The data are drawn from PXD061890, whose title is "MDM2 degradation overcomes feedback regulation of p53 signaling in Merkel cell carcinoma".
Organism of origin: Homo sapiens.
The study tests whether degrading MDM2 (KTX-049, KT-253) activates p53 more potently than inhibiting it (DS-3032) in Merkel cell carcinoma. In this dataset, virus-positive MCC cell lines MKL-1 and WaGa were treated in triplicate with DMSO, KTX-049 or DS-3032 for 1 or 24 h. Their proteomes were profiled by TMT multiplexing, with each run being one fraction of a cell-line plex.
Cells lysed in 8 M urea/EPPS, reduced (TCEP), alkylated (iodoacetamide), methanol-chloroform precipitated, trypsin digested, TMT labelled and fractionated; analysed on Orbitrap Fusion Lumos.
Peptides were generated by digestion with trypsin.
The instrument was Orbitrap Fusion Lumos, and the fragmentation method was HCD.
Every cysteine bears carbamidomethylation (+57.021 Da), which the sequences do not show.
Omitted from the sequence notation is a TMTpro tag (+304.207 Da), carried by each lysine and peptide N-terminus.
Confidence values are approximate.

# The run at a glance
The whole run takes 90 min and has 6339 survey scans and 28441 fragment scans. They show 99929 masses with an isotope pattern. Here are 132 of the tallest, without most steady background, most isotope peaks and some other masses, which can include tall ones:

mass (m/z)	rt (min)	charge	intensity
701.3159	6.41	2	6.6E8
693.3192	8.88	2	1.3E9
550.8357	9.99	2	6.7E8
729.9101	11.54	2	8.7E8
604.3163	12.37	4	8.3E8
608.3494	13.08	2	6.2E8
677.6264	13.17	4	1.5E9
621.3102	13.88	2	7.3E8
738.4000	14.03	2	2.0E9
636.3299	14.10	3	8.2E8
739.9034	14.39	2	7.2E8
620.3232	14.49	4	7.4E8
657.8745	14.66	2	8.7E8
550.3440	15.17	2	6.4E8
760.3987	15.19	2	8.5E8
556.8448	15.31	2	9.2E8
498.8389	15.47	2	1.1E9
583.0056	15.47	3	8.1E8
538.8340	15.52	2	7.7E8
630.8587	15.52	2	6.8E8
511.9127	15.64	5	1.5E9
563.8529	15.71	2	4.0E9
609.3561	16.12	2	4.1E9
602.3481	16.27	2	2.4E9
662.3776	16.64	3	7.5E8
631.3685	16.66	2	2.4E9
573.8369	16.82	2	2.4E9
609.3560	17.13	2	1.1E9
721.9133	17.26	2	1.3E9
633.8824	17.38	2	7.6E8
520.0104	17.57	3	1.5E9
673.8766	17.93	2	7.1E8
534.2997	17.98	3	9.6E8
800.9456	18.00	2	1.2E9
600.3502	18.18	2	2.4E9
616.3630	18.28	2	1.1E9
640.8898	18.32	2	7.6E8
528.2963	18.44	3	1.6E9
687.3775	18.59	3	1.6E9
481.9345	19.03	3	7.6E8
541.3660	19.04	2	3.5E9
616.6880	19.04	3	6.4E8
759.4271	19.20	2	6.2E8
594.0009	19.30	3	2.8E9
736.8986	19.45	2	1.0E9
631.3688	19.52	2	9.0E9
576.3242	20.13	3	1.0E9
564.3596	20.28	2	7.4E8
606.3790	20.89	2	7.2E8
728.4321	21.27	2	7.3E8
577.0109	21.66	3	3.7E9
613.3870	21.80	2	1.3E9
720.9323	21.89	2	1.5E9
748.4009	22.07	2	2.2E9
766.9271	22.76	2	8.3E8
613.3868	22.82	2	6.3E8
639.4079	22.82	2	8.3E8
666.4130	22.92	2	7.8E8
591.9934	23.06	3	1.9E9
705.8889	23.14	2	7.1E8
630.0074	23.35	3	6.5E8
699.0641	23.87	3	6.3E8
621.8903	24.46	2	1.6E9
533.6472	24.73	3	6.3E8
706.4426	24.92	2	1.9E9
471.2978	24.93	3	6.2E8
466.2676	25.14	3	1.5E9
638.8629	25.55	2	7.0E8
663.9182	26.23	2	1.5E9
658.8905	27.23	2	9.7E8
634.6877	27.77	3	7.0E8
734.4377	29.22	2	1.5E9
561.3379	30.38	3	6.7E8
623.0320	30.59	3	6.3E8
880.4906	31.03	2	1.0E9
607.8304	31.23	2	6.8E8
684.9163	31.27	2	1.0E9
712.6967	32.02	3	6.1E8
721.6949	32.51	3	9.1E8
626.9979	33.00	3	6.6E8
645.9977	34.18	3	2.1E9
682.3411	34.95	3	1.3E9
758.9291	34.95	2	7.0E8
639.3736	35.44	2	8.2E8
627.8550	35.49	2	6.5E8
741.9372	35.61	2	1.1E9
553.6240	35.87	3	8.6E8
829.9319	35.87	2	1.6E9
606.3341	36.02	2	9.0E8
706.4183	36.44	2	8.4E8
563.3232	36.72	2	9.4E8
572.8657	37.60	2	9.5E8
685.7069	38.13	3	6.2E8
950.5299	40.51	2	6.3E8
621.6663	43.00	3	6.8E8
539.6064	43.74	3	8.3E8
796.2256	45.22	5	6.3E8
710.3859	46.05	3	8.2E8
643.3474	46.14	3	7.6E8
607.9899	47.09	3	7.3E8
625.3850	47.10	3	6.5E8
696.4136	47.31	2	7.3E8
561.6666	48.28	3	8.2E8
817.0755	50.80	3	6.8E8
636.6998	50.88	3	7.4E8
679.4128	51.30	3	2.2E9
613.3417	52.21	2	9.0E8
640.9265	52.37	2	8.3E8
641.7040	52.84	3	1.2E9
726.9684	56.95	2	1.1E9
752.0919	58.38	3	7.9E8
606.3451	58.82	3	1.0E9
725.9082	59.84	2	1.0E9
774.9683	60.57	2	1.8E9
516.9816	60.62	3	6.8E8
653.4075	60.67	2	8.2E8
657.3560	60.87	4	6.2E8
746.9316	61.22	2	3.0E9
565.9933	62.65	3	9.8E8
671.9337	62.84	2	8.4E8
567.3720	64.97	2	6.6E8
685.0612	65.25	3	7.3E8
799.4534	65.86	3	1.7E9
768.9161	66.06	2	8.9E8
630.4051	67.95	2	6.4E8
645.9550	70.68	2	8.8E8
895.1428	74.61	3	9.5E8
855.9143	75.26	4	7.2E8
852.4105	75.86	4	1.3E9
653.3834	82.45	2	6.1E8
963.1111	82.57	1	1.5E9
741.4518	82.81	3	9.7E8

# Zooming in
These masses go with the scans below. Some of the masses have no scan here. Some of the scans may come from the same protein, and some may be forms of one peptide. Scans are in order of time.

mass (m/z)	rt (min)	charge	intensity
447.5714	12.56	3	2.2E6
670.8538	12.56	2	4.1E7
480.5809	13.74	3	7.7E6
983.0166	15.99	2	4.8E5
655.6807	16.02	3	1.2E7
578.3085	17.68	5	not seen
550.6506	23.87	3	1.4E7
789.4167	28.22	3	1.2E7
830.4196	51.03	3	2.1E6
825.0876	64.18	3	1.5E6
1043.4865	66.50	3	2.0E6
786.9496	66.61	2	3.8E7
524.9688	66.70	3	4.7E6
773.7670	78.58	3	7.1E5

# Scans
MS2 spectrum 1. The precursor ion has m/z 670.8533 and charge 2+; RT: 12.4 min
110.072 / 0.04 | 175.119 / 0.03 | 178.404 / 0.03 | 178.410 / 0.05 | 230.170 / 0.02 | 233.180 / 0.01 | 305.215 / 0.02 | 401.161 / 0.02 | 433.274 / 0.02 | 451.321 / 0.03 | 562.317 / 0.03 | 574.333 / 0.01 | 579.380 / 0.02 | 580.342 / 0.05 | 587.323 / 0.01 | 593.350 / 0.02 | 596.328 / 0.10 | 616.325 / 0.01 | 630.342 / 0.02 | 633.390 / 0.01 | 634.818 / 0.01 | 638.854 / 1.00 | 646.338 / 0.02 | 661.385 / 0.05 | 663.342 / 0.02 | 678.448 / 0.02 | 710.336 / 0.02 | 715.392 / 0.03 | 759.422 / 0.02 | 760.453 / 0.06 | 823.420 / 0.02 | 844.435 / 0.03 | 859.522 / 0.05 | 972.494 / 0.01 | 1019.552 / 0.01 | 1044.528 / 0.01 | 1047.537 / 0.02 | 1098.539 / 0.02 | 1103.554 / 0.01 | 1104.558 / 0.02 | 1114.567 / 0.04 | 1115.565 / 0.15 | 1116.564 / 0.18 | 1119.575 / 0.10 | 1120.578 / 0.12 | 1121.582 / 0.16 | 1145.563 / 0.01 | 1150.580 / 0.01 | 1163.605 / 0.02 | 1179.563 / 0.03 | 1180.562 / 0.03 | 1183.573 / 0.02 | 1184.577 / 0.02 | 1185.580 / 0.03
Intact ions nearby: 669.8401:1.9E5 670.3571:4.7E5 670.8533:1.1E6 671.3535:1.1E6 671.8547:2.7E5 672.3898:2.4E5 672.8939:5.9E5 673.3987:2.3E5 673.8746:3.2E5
Fragment annotation: 175.12 is y1, 433.27 is b1, 562.32 is b2, 661.39 is b3, 760.45 is b4, 859.52 is b5, 1019.55 is b6, 616.33 is y5-CH4SO, 715.39 is y6-CH4SO, 844.44 is y7-CH4SO, 633.39 is a3, 638.85 is prec-CH4SO++, 305.22 is tag ion
Best match: QEVVVCM(+15.99)R (prob. 90%)
Source protein: SWI/SNF-related matrix-associated actin-dependent regulator of chromatin subfamily A member 4 (SMARCA4, P51532)

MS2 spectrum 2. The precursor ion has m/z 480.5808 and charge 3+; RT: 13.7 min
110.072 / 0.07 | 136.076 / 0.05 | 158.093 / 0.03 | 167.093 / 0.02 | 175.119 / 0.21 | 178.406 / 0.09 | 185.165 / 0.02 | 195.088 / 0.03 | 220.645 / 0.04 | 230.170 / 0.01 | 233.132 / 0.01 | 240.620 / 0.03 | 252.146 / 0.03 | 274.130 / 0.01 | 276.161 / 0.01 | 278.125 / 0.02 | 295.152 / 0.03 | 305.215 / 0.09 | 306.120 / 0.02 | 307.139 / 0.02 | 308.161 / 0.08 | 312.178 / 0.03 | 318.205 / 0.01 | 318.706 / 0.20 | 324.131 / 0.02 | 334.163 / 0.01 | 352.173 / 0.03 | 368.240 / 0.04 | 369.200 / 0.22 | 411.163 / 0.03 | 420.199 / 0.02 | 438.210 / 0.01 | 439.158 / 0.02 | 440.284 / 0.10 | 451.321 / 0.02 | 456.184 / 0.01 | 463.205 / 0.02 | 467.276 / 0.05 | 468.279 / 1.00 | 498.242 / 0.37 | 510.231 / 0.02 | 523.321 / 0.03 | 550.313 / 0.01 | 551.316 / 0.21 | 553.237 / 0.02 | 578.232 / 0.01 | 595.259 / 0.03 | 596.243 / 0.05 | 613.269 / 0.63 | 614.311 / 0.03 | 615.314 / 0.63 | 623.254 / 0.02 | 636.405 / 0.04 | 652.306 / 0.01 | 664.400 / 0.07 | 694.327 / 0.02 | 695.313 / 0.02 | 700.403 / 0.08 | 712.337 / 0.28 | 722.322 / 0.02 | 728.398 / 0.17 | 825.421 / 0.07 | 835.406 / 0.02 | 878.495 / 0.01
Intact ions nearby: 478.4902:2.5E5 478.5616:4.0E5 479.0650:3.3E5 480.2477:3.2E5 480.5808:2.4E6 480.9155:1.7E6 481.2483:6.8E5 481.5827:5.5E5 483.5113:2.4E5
Fragment annotation: 175.12 is y1, 312.18 is y2, 369.20 is y3, 498.24 is y4, 613.27 is y5, 307.14 is y5++, 712.34 is y6, 825.42 is y7, 468.28 is b1, 615.31 is b2, 728.40 is b3, 158.09 is y1-NH3, 295.15 is y2-NH3, 352.17 is y3-NH3, 240.62 is y4-H2O++, 595.26 is y5-H2O, 596.24 is y5-NH3, 694.33 is y6-H2O, 695.31 is y6-NH3, 551.32 is b2-CH4SO, 664.40 is b3-CH4SO, 878.50 is b5-CH4SO, 440.28 is a1, 700.40 is a3, 167.09 is int. GH-CO, 195.09 is int. GH, 306.12 is int. EGH-H2O, 324.13 is int. EGH, 439.16 is int. DEGH, 110.07 is immonium H, 136.08 is immonium Y, 305.22 is tag ion
Best match: YM(+15.99)IVDEGHR (prob. 99%)
Source protein: SWI/SNF-related matrix-associated actin-dependent regulator of chromatin subfamily A member 4 (SMARCA4, P51532) (or a close relative)

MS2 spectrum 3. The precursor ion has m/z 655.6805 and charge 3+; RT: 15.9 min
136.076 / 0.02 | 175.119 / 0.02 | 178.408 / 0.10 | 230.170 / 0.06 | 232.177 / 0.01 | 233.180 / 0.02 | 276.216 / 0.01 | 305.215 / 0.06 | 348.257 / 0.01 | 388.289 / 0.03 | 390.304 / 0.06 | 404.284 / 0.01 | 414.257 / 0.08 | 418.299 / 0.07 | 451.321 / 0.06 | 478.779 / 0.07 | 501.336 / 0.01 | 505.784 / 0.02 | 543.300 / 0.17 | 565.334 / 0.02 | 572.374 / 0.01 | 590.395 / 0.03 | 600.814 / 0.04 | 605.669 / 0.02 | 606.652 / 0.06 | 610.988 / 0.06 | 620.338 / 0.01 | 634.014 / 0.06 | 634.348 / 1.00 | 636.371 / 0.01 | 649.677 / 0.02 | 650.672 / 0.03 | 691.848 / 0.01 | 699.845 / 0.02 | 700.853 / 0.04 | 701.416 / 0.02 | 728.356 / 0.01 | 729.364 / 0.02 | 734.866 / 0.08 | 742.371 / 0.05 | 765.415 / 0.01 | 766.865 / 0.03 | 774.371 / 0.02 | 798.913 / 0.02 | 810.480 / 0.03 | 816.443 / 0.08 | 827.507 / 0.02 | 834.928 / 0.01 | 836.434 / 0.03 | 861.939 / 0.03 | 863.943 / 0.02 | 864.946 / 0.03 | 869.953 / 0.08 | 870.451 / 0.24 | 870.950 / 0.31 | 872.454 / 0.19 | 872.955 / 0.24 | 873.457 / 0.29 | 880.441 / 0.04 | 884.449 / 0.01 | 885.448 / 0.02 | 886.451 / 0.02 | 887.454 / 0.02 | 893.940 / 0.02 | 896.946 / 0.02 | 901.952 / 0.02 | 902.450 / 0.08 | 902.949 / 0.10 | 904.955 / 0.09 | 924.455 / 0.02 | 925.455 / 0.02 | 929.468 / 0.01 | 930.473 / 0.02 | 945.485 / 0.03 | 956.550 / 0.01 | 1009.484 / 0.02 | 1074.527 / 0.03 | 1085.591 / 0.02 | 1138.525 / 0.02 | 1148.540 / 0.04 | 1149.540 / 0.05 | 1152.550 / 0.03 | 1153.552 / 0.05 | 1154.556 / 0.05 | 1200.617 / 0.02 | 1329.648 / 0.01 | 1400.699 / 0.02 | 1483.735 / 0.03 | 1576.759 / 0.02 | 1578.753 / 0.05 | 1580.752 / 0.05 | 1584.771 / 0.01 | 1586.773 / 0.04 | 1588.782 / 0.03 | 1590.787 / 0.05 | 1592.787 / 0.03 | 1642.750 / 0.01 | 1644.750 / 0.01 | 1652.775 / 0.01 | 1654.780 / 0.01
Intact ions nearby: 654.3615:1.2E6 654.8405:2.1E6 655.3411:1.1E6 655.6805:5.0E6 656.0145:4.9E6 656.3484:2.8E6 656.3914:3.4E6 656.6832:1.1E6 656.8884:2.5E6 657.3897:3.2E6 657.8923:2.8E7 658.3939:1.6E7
Fragment annotation: 451.32 is y1, 827.51 is y4, 414.26 is y4++, 956.55 is y5, 478.78 is y5++, 1085.59 is y6, 543.30 is y6++, 1200.62 is y7, 600.81 is y7++, 1400.70 is y9, 700.85 is y9++, 774.37 is y10++, 418.30 is b1, 565.33 is b2, 636.37 is b3, 765.42 is b4, 880.44 is b5, 1009.48 is b6, 1138.53 is b7, 590.40 is y2-NH3, 810.48 is y4-NH3, 691.85 is y9-H2O++, 1483.74 is y10-CH4SO, 742.37 is y10-CH4SO++, 501.34 is b2-CH4SO, 572.37 is b3-CH4SO, 701.42 is b4-CH4SO, 816.44 is b5-CH4SO, 945.49 is b6-CH4SO, 1074.53 is b7-CH4SO, 390.30 is a1, 634.35 is prec-CH4SO+++, 649.68 is prec-H2O+++, 136.08 is immonium Y, 305.22 is tag ion
Best match: LM(+15.99)AEDEEGYRK (prob. 99%)
Source protein: SWI/SNF-related matrix-associated actin-dependent regulator of chromatin subfamily A member 4 (SMARCA4, P51532) (or a close relative)

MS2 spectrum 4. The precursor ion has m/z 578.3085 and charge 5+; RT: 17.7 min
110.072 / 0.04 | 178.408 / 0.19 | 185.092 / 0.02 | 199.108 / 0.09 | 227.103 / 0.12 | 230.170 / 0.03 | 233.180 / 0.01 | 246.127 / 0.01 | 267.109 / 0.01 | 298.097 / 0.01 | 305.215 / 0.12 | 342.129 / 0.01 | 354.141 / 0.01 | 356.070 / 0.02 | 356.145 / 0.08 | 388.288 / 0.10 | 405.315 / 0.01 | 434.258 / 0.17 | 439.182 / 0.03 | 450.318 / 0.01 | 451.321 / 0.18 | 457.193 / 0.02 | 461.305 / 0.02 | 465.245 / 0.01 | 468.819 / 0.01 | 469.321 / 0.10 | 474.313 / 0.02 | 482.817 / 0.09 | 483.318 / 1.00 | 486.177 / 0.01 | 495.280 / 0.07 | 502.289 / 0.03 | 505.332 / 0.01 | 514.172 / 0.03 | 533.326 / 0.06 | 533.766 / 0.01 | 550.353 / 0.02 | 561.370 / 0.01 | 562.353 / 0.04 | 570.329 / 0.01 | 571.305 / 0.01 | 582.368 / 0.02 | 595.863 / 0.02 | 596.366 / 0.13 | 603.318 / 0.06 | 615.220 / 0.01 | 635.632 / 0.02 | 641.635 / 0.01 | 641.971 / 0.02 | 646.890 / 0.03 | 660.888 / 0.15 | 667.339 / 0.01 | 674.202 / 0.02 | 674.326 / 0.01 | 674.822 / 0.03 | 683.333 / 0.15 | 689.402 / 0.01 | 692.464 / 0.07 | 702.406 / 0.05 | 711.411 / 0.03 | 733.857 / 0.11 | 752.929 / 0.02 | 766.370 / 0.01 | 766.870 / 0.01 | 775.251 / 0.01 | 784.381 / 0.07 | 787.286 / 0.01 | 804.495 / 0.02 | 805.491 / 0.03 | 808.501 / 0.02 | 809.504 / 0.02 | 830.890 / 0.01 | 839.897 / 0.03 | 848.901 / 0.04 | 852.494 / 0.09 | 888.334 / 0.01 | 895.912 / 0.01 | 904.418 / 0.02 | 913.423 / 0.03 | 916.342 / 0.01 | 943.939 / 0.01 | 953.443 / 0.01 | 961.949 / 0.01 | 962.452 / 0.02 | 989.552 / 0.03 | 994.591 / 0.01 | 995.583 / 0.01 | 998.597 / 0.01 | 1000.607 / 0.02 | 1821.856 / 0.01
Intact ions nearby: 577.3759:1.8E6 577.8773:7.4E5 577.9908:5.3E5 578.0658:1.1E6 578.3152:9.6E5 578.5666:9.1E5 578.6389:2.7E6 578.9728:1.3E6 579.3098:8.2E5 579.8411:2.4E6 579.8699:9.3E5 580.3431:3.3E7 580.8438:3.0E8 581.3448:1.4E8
Fragment annotation: 451.32 is y1, 692.46 is y3, 852.49 is y4, 989.55 is y5, 495.28 is y5++, 603.32 is y7++, 683.33 is y8++, 733.86 is y9++, 784.38 is y10++, 848.90 is y11++, 913.42 is y12++, 961.95 is y13++, 641.64 is y13+++, 434.26 is b1, 533.33 is b2, 483.32 is b3++, 596.37 is b5++, 660.89 is b6++, 711.41 is b7++, 561.37 is y2-H2O, 562.35 is y2-NH3, 674.33 is y8-H2O++, 674.82 is y8-NH3++, 839.90 is y11-H2O++, 904.42 is y12-H2O++, 953.44 is y13-NH3++, 474.31 is b3-H2O++, 702.41 is b7-H2O++, 752.93 is b8-H2O++, 505.33 is a2, 199.11 is int. PE-CO, 227.10 is int. PE, 267.11 is int. EH, 298.10 is int. HC, 354.14 is int. SEH, 356.15 is int. PEE, 457.19 is int. PEET, 514.17 is int. CSEH, 110.07 is immonium H, 305.22 is tag ion, 641.97 is y13+++ iso1, 962.45 is y13++ iso1
Best match: EVKPEETTCSEHCLQK (prob. 99%)
Source protein: Mitochondrial import inner membrane translocase subunit Tim9 (TIMM9, Q9Y5J7)

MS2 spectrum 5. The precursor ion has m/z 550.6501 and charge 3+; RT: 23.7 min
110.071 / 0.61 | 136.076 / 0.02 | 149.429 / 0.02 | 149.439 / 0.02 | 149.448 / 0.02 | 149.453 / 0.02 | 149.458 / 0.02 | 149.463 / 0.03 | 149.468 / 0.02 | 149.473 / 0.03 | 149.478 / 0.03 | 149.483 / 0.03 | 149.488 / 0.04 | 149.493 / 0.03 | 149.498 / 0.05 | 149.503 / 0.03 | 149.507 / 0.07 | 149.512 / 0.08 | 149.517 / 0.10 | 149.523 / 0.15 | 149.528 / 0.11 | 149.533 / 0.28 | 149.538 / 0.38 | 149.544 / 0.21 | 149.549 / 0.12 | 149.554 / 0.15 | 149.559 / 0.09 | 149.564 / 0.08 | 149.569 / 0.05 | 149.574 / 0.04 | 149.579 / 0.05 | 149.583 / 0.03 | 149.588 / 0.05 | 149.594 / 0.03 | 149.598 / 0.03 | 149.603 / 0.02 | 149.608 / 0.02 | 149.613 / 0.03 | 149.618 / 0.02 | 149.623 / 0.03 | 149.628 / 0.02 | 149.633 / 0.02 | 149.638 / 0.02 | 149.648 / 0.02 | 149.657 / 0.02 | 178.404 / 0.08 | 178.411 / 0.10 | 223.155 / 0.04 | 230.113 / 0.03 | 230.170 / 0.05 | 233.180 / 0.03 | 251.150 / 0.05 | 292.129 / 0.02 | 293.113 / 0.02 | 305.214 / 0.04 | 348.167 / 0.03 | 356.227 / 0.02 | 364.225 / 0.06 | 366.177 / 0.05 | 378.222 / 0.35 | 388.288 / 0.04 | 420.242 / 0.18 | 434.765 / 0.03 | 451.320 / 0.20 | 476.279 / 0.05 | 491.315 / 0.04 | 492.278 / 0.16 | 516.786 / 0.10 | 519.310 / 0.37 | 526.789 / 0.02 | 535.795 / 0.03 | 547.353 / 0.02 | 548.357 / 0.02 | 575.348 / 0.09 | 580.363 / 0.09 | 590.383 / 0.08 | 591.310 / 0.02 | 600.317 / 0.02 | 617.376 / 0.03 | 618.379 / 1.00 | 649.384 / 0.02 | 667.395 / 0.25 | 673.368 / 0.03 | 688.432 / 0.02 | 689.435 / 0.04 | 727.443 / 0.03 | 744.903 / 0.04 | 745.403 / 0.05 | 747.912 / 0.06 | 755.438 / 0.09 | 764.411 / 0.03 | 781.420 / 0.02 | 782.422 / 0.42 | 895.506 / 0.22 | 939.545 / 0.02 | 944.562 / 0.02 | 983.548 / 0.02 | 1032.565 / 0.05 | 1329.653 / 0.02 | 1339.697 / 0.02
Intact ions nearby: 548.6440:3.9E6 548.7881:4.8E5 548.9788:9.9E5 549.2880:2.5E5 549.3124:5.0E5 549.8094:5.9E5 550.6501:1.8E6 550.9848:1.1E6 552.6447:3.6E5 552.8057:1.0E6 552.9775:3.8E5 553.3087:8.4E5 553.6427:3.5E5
Fragment annotation: 451.32 is y1, 580.36 is y2, 667.40 is y3, 782.42 is y4, 895.51 is y5, 1032.57 is y6, 516.79 is y6++, 420.24 is b1, 519.31 is b2, 618.38 is b3, 755.44 is b4, 378.22 is b4++, 434.77 is b5++, 983.55 is b6, 492.28 is b6++, 535.80 is b7++, 600.32 is b8++, 649.38 is y3-H2O, 764.41 is y4-H2O, 526.79 is b7-H2O++, 591.31 is b8-H2O++, 491.32 is a2, 590.38 is a3, 727.44 is a4, 223.16 is int. HL-CO, 251.15 is int. HL, 366.18 is int. HLD, 110.07 is immonium H, 305.21 is tag ion
Best match: DVVHLDSEK (prob. 99%)
Source protein: Protein disulfide-isomerase A5 (PDIA5, Q14554)

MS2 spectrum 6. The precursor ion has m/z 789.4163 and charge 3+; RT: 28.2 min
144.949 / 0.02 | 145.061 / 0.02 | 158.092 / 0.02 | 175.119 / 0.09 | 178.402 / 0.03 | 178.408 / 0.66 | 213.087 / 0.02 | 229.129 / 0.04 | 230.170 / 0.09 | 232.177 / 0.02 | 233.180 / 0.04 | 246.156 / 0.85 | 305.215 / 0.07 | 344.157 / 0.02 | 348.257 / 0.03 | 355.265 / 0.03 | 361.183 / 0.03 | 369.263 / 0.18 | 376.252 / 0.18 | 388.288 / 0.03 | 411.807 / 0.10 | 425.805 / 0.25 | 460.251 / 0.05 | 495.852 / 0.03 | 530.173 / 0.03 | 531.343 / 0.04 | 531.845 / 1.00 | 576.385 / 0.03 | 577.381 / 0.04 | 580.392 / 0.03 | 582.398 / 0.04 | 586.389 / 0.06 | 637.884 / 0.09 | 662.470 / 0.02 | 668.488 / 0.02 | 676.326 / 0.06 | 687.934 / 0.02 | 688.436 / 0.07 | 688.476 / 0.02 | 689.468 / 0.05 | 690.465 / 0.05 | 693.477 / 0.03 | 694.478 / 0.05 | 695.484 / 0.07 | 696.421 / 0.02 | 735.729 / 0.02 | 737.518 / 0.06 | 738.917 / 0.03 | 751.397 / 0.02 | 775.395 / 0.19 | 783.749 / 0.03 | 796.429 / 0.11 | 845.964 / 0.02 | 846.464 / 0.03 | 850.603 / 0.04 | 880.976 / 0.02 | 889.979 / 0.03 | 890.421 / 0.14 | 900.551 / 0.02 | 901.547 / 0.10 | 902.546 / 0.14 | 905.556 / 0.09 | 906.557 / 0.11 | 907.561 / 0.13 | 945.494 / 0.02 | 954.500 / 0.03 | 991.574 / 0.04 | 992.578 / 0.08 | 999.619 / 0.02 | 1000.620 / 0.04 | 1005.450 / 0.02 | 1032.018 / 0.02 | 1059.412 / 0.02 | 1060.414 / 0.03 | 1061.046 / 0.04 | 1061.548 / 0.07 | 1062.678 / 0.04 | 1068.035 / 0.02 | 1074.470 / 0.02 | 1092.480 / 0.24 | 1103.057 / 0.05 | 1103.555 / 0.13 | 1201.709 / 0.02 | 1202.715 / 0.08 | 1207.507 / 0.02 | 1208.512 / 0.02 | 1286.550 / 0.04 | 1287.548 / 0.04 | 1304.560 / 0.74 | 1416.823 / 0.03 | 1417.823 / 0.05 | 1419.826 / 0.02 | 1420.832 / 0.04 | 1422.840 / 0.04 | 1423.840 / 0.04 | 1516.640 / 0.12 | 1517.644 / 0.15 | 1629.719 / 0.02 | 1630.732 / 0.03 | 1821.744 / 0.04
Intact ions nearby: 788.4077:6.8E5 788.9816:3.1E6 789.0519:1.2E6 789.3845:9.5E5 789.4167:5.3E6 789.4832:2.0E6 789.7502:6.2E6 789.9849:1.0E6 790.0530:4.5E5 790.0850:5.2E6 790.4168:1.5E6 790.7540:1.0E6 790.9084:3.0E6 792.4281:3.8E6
Fragment annotation: 175.12 is y1, 246.16 is y2, 361.18 is y3, 460.25 is y4, 676.33 is y6, 775.40 is y7, 890.42 is y8, 1005.45 is y9, 1092.48 is y10, 1207.51 is y11, 1304.56 is y12, 1516.64 is y14, 1629.72 is y15, 737.52 is b1, 369.26 is b1++, 850.60 is b2, 425.81 is b2++, 1062.68 is b4, 531.85 is b4++, 637.88 is b6++, 738.92 is b8++, 796.43 is b9++, 845.96 is b10++, 1061.05 is b14++, 158.09 is y1-NH3, 229.13 is y2-NH3, 344.16 is y3-NH3, 1074.47 is y10-H2O, 1286.55 is y12-H2O, 945.49 is b12-NH3++, 213.09 is int. PD, 530.17 is int. PDSDD, 305.22 is tag ion, 846.46 is b10++ iso1, 1061.55 is b14++ iso1, 1208.51 is y11 iso1, 1287.55 is y12-H2O iso1, 1517.64 is y14 iso1, 1630.73 is y15 iso1
Best match: KIPDPDSDDVSEVDAR (prob. 99%)
Source protein: SWI/SNF-related matrix-associated actin-dependent regulator of chromatin subfamily A member 4 (SMARCA4, P51532)

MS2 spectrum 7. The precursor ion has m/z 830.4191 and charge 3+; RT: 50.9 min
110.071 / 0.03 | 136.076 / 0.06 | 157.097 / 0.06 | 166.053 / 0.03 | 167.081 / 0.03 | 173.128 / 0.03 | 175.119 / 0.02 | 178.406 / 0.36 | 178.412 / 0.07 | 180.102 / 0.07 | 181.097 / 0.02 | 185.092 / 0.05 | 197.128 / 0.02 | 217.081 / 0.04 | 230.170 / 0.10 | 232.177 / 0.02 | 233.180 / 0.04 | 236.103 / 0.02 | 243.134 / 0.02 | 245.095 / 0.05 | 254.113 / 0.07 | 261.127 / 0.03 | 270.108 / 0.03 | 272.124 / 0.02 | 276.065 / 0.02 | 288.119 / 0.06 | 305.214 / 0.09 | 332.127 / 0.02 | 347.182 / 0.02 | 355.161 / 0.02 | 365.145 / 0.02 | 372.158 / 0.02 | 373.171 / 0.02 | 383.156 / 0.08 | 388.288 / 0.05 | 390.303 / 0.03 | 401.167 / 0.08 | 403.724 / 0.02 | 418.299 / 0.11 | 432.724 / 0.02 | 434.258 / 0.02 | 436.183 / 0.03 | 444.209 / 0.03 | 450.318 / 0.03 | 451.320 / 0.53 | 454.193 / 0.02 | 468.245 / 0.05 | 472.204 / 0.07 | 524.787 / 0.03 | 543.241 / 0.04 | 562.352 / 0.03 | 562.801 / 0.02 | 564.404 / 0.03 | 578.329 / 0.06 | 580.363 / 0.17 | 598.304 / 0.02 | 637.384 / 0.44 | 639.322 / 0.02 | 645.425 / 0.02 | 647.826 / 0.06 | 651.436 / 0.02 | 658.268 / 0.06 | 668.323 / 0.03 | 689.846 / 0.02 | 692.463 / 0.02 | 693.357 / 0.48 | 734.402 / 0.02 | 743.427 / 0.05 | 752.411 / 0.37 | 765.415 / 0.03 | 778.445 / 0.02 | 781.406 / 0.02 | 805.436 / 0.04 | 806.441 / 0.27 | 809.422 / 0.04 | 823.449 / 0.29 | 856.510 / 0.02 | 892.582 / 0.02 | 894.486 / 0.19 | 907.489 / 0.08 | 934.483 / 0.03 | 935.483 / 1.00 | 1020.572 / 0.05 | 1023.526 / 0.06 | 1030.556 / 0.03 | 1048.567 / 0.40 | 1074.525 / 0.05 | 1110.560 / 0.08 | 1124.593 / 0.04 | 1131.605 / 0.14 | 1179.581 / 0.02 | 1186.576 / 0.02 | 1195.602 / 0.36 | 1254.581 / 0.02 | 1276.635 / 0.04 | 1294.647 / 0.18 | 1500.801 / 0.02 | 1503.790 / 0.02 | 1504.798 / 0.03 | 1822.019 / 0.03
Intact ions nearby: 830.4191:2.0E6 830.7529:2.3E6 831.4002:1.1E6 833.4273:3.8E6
Fragment annotation: 451.32 is y1, 580.36 is y2, 637.38 is y3, 752.41 is y4, 823.45 is y5, 894.49 is y6, 1023.53 is y7, 1110.56 is y8, 1294.65 is y10, 647.83 is y10++, 418.30 is b1, 578.33 is b2, 693.36 is b3, 806.44 is b4, 935.48 is b5, 1048.57 is b6, 1195.60 is b7, 562.35 is y2-H2O, 734.40 is y4-H2O, 805.44 is y5-H2O, 1179.58 is y9-H2O, 1276.64 is y10-H2O, 1030.56 is b6-H2O, 1131.61 is b7-CH4SO, 390.30 is a1, 778.45 is a4, 907.49 is a5, 1020.57 is a6, 157.10 is int. PS-CO, 167.08 is int. PS-H2O, 185.09 is int. PS, 217.08 is int. SE, 243.13 is int. LE, 245.10 is int. M(+15.99)P, 254.11 is int. PSS-H2O, 261.13 is int. IM(+15.99), 270.11 is int. SEA-H2O, 272.12 is int. PSS, 276.07 is int. CD, 288.12 is int. SEA, 332.13 is int. M(+15.99)PS, 401.17 is int. PSSE, 472.20 is int. PSSEA, 543.24 is int. PSSEAA, 305.21 is tag ion
Best match: LCDLEIM(+15.99)PSSEAADGEK (prob. 99%)
Source protein: GRIP and coiled-coil domain-containing protein 1 (GCC1, Q96CN9)

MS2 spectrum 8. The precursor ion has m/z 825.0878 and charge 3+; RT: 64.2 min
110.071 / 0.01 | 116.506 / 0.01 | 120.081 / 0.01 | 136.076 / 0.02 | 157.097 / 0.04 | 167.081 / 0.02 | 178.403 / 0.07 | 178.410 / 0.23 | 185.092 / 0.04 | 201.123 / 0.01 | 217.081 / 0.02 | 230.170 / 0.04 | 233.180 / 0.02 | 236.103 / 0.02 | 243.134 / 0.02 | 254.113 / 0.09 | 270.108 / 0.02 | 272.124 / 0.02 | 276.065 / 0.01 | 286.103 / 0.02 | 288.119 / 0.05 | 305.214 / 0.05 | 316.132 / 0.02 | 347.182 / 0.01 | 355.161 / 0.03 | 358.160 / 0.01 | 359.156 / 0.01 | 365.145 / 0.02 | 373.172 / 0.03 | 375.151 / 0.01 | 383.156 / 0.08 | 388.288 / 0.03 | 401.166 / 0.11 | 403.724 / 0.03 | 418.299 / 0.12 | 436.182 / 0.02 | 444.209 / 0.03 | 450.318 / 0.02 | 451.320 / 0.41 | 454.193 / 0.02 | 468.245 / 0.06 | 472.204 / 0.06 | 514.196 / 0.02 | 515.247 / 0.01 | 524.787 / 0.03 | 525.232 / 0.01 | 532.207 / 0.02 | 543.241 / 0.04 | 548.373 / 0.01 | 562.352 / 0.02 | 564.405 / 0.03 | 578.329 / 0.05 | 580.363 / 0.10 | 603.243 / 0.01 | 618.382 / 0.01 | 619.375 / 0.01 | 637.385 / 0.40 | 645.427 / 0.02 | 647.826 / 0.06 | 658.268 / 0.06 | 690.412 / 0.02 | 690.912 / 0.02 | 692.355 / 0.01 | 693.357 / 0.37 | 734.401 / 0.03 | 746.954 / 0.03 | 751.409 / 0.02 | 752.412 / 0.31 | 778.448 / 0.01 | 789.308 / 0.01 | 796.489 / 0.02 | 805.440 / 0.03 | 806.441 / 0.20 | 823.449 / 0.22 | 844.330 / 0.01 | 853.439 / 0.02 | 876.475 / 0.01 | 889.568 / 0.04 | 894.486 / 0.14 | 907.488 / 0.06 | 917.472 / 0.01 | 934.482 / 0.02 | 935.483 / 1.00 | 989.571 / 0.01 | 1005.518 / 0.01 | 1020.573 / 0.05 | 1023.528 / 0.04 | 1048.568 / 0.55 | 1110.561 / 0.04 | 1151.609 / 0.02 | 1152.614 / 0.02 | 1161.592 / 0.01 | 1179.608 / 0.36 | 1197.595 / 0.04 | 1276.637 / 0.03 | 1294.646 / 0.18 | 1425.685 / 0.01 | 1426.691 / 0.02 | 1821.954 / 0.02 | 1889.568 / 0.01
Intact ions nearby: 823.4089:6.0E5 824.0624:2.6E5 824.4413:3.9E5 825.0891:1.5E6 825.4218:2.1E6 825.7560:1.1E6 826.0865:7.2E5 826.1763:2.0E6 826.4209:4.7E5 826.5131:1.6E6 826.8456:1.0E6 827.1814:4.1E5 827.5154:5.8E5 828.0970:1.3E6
Relative to scan 7, the neutral mass is about 15.99 Da lighter. Shared peaks include that scan's y3, y4, y5, y6, y7, y8, y10 and y10++. Shifted by that mass: that scan's b7 to 1179.61.
Fragment annotation: 451.32 is y1, 580.36 is y2, 637.39 is y3, 752.41 is y4, 823.45 is y5, 894.49 is y6, 1023.53 is y7, 1110.56 is y8, 1197.60 is y9, 1294.65 is y10, 647.83 is y10++, 1425.69 is y11, 418.30 is b1, 578.33 is b2, 693.36 is b3, 806.44 is b4, 935.48 is b5, 1048.57 is b6, 1179.61 is b7, 562.35 is y2-H2O, 619.38 is y3-H2O, 734.40 is y4-H2O, 805.44 is y5-H2O, 876.48 is y6-H2O, 1005.52 is y7-H2O, 917.47 is b5-H2O, 1161.59 is b7-H2O, 778.45 is a4, 907.49 is a5, 1020.57 is a6, 1151.61 is a7, 157.10 is int. PS-CO, 167.08 is int. PS-H2O, 185.09 is int. PS, 217.08 is int. SE, 243.13 is int. LE, 254.11 is int. PSS-H2O, 270.11 is int. SEA-H2O, 272.12 is int. PSS, 276.07 is int. CD, 288.12 is int. SEA, 316.13 is int. MPS, 358.16 is int. DLE, 359.16 is int. SEAA, 375.15 is int. SSEA, 401.17 is int. PSSE, 472.20 is int. PSSEA, 543.24 is int. PSSEAA, 305.21 is tag ion, 1152.61 is a7 iso1, 1426.69 is y11 iso1
Best match: LCDLEIMPSSEAADGEK (prob. 99%)
Source protein: GRIP and coiled-coil domain-containing protein 1 (GCC1, Q96CN9)

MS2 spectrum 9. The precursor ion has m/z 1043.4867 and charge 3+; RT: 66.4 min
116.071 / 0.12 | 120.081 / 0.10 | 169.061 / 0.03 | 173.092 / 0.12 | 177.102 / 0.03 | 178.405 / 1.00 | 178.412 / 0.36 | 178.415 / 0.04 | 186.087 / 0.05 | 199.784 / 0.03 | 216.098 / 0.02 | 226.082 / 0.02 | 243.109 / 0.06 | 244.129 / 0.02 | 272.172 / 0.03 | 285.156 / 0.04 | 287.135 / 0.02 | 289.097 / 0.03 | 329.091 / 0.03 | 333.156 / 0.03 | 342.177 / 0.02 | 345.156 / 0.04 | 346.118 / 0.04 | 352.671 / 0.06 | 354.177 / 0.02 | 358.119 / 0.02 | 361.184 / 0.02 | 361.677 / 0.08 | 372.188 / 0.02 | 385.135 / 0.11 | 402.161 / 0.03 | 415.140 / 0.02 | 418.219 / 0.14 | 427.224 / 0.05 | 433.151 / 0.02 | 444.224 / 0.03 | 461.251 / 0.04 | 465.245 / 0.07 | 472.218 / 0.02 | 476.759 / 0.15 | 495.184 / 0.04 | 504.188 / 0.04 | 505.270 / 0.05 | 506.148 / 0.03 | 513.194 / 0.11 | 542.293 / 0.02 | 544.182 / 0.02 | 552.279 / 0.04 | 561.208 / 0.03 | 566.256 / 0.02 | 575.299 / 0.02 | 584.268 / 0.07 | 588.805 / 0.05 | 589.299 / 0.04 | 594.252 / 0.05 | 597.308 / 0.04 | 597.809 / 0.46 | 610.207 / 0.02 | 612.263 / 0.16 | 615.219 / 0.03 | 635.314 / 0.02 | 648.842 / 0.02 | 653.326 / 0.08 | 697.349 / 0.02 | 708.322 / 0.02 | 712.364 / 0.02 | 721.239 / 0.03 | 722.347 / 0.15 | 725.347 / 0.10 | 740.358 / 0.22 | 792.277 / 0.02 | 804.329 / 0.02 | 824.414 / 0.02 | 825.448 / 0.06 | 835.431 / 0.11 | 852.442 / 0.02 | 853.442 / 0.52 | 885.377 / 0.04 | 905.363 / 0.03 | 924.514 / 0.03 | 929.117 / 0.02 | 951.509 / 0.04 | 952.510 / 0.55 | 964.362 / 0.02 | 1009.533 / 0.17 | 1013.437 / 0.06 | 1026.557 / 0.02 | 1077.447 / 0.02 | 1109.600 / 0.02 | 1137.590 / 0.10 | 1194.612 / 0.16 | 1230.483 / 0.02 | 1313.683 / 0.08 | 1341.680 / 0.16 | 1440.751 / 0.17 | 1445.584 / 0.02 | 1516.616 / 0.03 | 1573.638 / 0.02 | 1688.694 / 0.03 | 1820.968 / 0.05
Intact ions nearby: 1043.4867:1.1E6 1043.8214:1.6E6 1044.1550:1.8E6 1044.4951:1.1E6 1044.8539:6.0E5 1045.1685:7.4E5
Fragment annotation: 116.07 is y1, 173.09 is y2, 244.13 is y3, 372.19 is y4, 804.33 is y8, 964.36 is y9, 1077.45 is y10, 1688.69 is y16, 465.25 is b1, 552.28 is b2, 653.33 is b3, 740.36 is b4, 853.44 is b5, 952.51 is b6, 1009.53 is b7, 1137.59 is b8, 1194.61 is b9, 1341.68 is b10, 1440.75 is b11, 354.18 is y4-H2O, 1573.64 is y15-H2O, 635.31 is b3-H2O, 722.35 is b4-H2O, 835.43 is b5-H2O, 712.36 is a4, 825.45 is a5, 924.51 is a6, 1109.60 is a8, 1313.68 is a10, 243.11 is int. GQG, 285.16 is int. VGQ, 287.14 is int. SQA, 333.16 is int. QGF, 342.18 is int. VGQG, 346.12 is int. CQG, 385.14 is int. PDGD, 433.15 is int. QGCS, 506.15 is int. CQGC, 513.19 is int. PDGDQ, 612.26 is int. PDGDQV, 120.08 is immonium F
Best match: CSTSLVGQGFVPDGDQVLCQGCSQAGP (prob. 99%)
Source protein: Four and a half LIM domains protein 3 (FHL3, Q13643)

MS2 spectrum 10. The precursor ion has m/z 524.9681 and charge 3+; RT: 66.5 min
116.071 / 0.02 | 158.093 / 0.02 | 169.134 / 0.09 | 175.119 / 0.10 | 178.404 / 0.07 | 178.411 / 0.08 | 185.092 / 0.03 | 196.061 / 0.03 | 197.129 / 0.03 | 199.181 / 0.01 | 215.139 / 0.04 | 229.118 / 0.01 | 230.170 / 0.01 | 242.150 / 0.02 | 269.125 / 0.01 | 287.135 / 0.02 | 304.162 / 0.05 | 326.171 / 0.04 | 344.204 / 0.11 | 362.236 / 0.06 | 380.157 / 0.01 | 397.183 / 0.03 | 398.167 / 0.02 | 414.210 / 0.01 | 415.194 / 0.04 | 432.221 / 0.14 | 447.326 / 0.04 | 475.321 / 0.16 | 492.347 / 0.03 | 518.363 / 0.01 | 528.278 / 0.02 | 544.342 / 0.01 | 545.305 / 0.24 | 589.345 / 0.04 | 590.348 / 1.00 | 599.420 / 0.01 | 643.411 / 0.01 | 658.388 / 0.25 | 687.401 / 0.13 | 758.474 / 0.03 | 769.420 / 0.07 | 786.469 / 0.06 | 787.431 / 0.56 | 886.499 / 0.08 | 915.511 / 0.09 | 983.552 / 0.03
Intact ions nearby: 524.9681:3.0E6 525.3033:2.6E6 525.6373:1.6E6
Fragment annotation: 175.12 is y1, 304.16 is y2, 432.22 is y3, 545.31 is y4, 658.39 is y5, 787.43 is y6, 886.50 is y7, 983.55 is y8, 362.24 is b1, 475.32 is b2, 590.35 is b3, 687.40 is b4, 786.47 is b5, 915.51 is b6, 158.09 is y1-NH3, 287.14 is y2-NH3, 414.21 is y3-H2O, 415.19 is y3-NH3, 528.28 is y4-NH3, 769.42 is y6-H2O, 447.33 is a2, 758.47 is a5, 169.13 is int. PV-CO, 197.13 is int. PV, 229.12 is int. LD, 242.15 is int. LQ, 326.17 is int. LDP
Best match: GLDPVEILQER (prob. 99%)
Source protein: SWI/SNF-related matrix-associated actin-dependent regulator of chromatin subfamily A member 4 (SMARCA4, P51532) (or a close relative)

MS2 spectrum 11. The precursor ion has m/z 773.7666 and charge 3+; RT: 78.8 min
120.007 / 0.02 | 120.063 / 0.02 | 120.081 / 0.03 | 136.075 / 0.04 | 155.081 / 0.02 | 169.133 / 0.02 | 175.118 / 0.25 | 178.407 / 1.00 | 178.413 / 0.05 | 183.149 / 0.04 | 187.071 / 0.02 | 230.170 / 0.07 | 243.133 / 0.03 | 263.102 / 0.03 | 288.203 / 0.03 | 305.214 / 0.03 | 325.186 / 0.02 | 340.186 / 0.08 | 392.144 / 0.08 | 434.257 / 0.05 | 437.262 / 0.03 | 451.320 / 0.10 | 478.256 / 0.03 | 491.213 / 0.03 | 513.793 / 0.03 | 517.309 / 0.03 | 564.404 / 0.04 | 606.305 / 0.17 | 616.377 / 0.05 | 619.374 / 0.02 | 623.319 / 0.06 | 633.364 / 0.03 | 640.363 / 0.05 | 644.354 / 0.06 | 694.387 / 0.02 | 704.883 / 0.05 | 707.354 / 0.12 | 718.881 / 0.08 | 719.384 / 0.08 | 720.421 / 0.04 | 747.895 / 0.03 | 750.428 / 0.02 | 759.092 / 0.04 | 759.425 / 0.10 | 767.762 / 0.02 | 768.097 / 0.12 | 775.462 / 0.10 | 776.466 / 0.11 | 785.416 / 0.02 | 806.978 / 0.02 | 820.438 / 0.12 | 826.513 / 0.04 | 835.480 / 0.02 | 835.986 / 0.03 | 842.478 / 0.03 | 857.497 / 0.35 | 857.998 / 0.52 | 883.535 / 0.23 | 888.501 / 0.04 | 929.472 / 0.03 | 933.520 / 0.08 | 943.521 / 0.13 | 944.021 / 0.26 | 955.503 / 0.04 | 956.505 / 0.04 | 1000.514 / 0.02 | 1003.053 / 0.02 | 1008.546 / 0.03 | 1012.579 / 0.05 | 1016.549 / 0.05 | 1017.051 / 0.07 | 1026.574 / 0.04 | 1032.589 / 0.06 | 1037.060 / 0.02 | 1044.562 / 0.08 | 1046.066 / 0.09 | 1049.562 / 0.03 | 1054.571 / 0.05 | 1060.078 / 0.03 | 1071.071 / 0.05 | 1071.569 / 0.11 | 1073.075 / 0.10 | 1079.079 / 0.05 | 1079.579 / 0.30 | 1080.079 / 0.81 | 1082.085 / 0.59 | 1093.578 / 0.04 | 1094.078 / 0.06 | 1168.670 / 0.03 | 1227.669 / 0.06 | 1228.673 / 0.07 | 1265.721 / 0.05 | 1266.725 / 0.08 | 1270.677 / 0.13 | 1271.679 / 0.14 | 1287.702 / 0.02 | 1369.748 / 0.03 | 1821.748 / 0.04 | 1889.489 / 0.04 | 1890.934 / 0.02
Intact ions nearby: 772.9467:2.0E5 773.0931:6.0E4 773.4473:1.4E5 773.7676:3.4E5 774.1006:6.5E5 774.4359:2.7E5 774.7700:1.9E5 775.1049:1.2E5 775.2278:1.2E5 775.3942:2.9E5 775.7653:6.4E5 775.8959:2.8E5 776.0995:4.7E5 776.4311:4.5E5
Fragment annotation: no ion series assigned
Best match: not identified

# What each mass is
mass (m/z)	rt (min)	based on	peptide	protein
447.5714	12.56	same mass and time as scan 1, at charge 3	QEVVVCM(+15.99)R	SMARCA4
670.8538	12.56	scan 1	QEVVVCM(+15.99)R	SMARCA4
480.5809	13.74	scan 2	YM(+15.99)IVDEGHR	SMARCA4 (or a close relative)
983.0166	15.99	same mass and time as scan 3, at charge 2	LM(+15.99)AEDEEGYRK	SMARCA4 (or a close relative)
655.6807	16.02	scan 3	LM(+15.99)AEDEEGYRK	SMARCA4 (or a close relative)
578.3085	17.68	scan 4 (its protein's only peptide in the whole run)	EVKPEETTCSEHCLQK	TIMM9 (rests on one peptide)
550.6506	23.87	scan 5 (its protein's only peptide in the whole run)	DVVHLDSEK	PDIA5 (rests on one peptide)
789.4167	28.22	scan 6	KIPDPDSDDVSEVDAR	SMARCA4
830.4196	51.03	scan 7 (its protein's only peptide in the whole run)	LCDLEIM(+15.99)PSSEAADGEK	GCC1 (rests on one peptide)
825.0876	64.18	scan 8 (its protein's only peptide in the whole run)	LCDLEIMPSSEAADGEK	GCC1 (rests on one peptide)
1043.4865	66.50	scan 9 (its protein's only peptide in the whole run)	CSTSLVGQGFVPDGDQVLCQGCSQAGP	FHL3 (rests on one peptide)
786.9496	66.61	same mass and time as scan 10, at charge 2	GLDPVEILQER	SMARCA4 (or a close relative)
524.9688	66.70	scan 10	GLDPVEILQER	SMARCA4 (or a close relative)
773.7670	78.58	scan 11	unknown	-

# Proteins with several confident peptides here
- Scans 1, 2, 3, 6 and 10: 5 peptides of SWI/SNF-related matrix-associated actin-dependent regulator of chromatin subfamily A member 4 (SMARCA4, P51532). These scans cover residues 360-370, 418-425, 530-540, 689-704 and 877-885 of its 1647 residues. 3 of the peptides could also come from a close relative.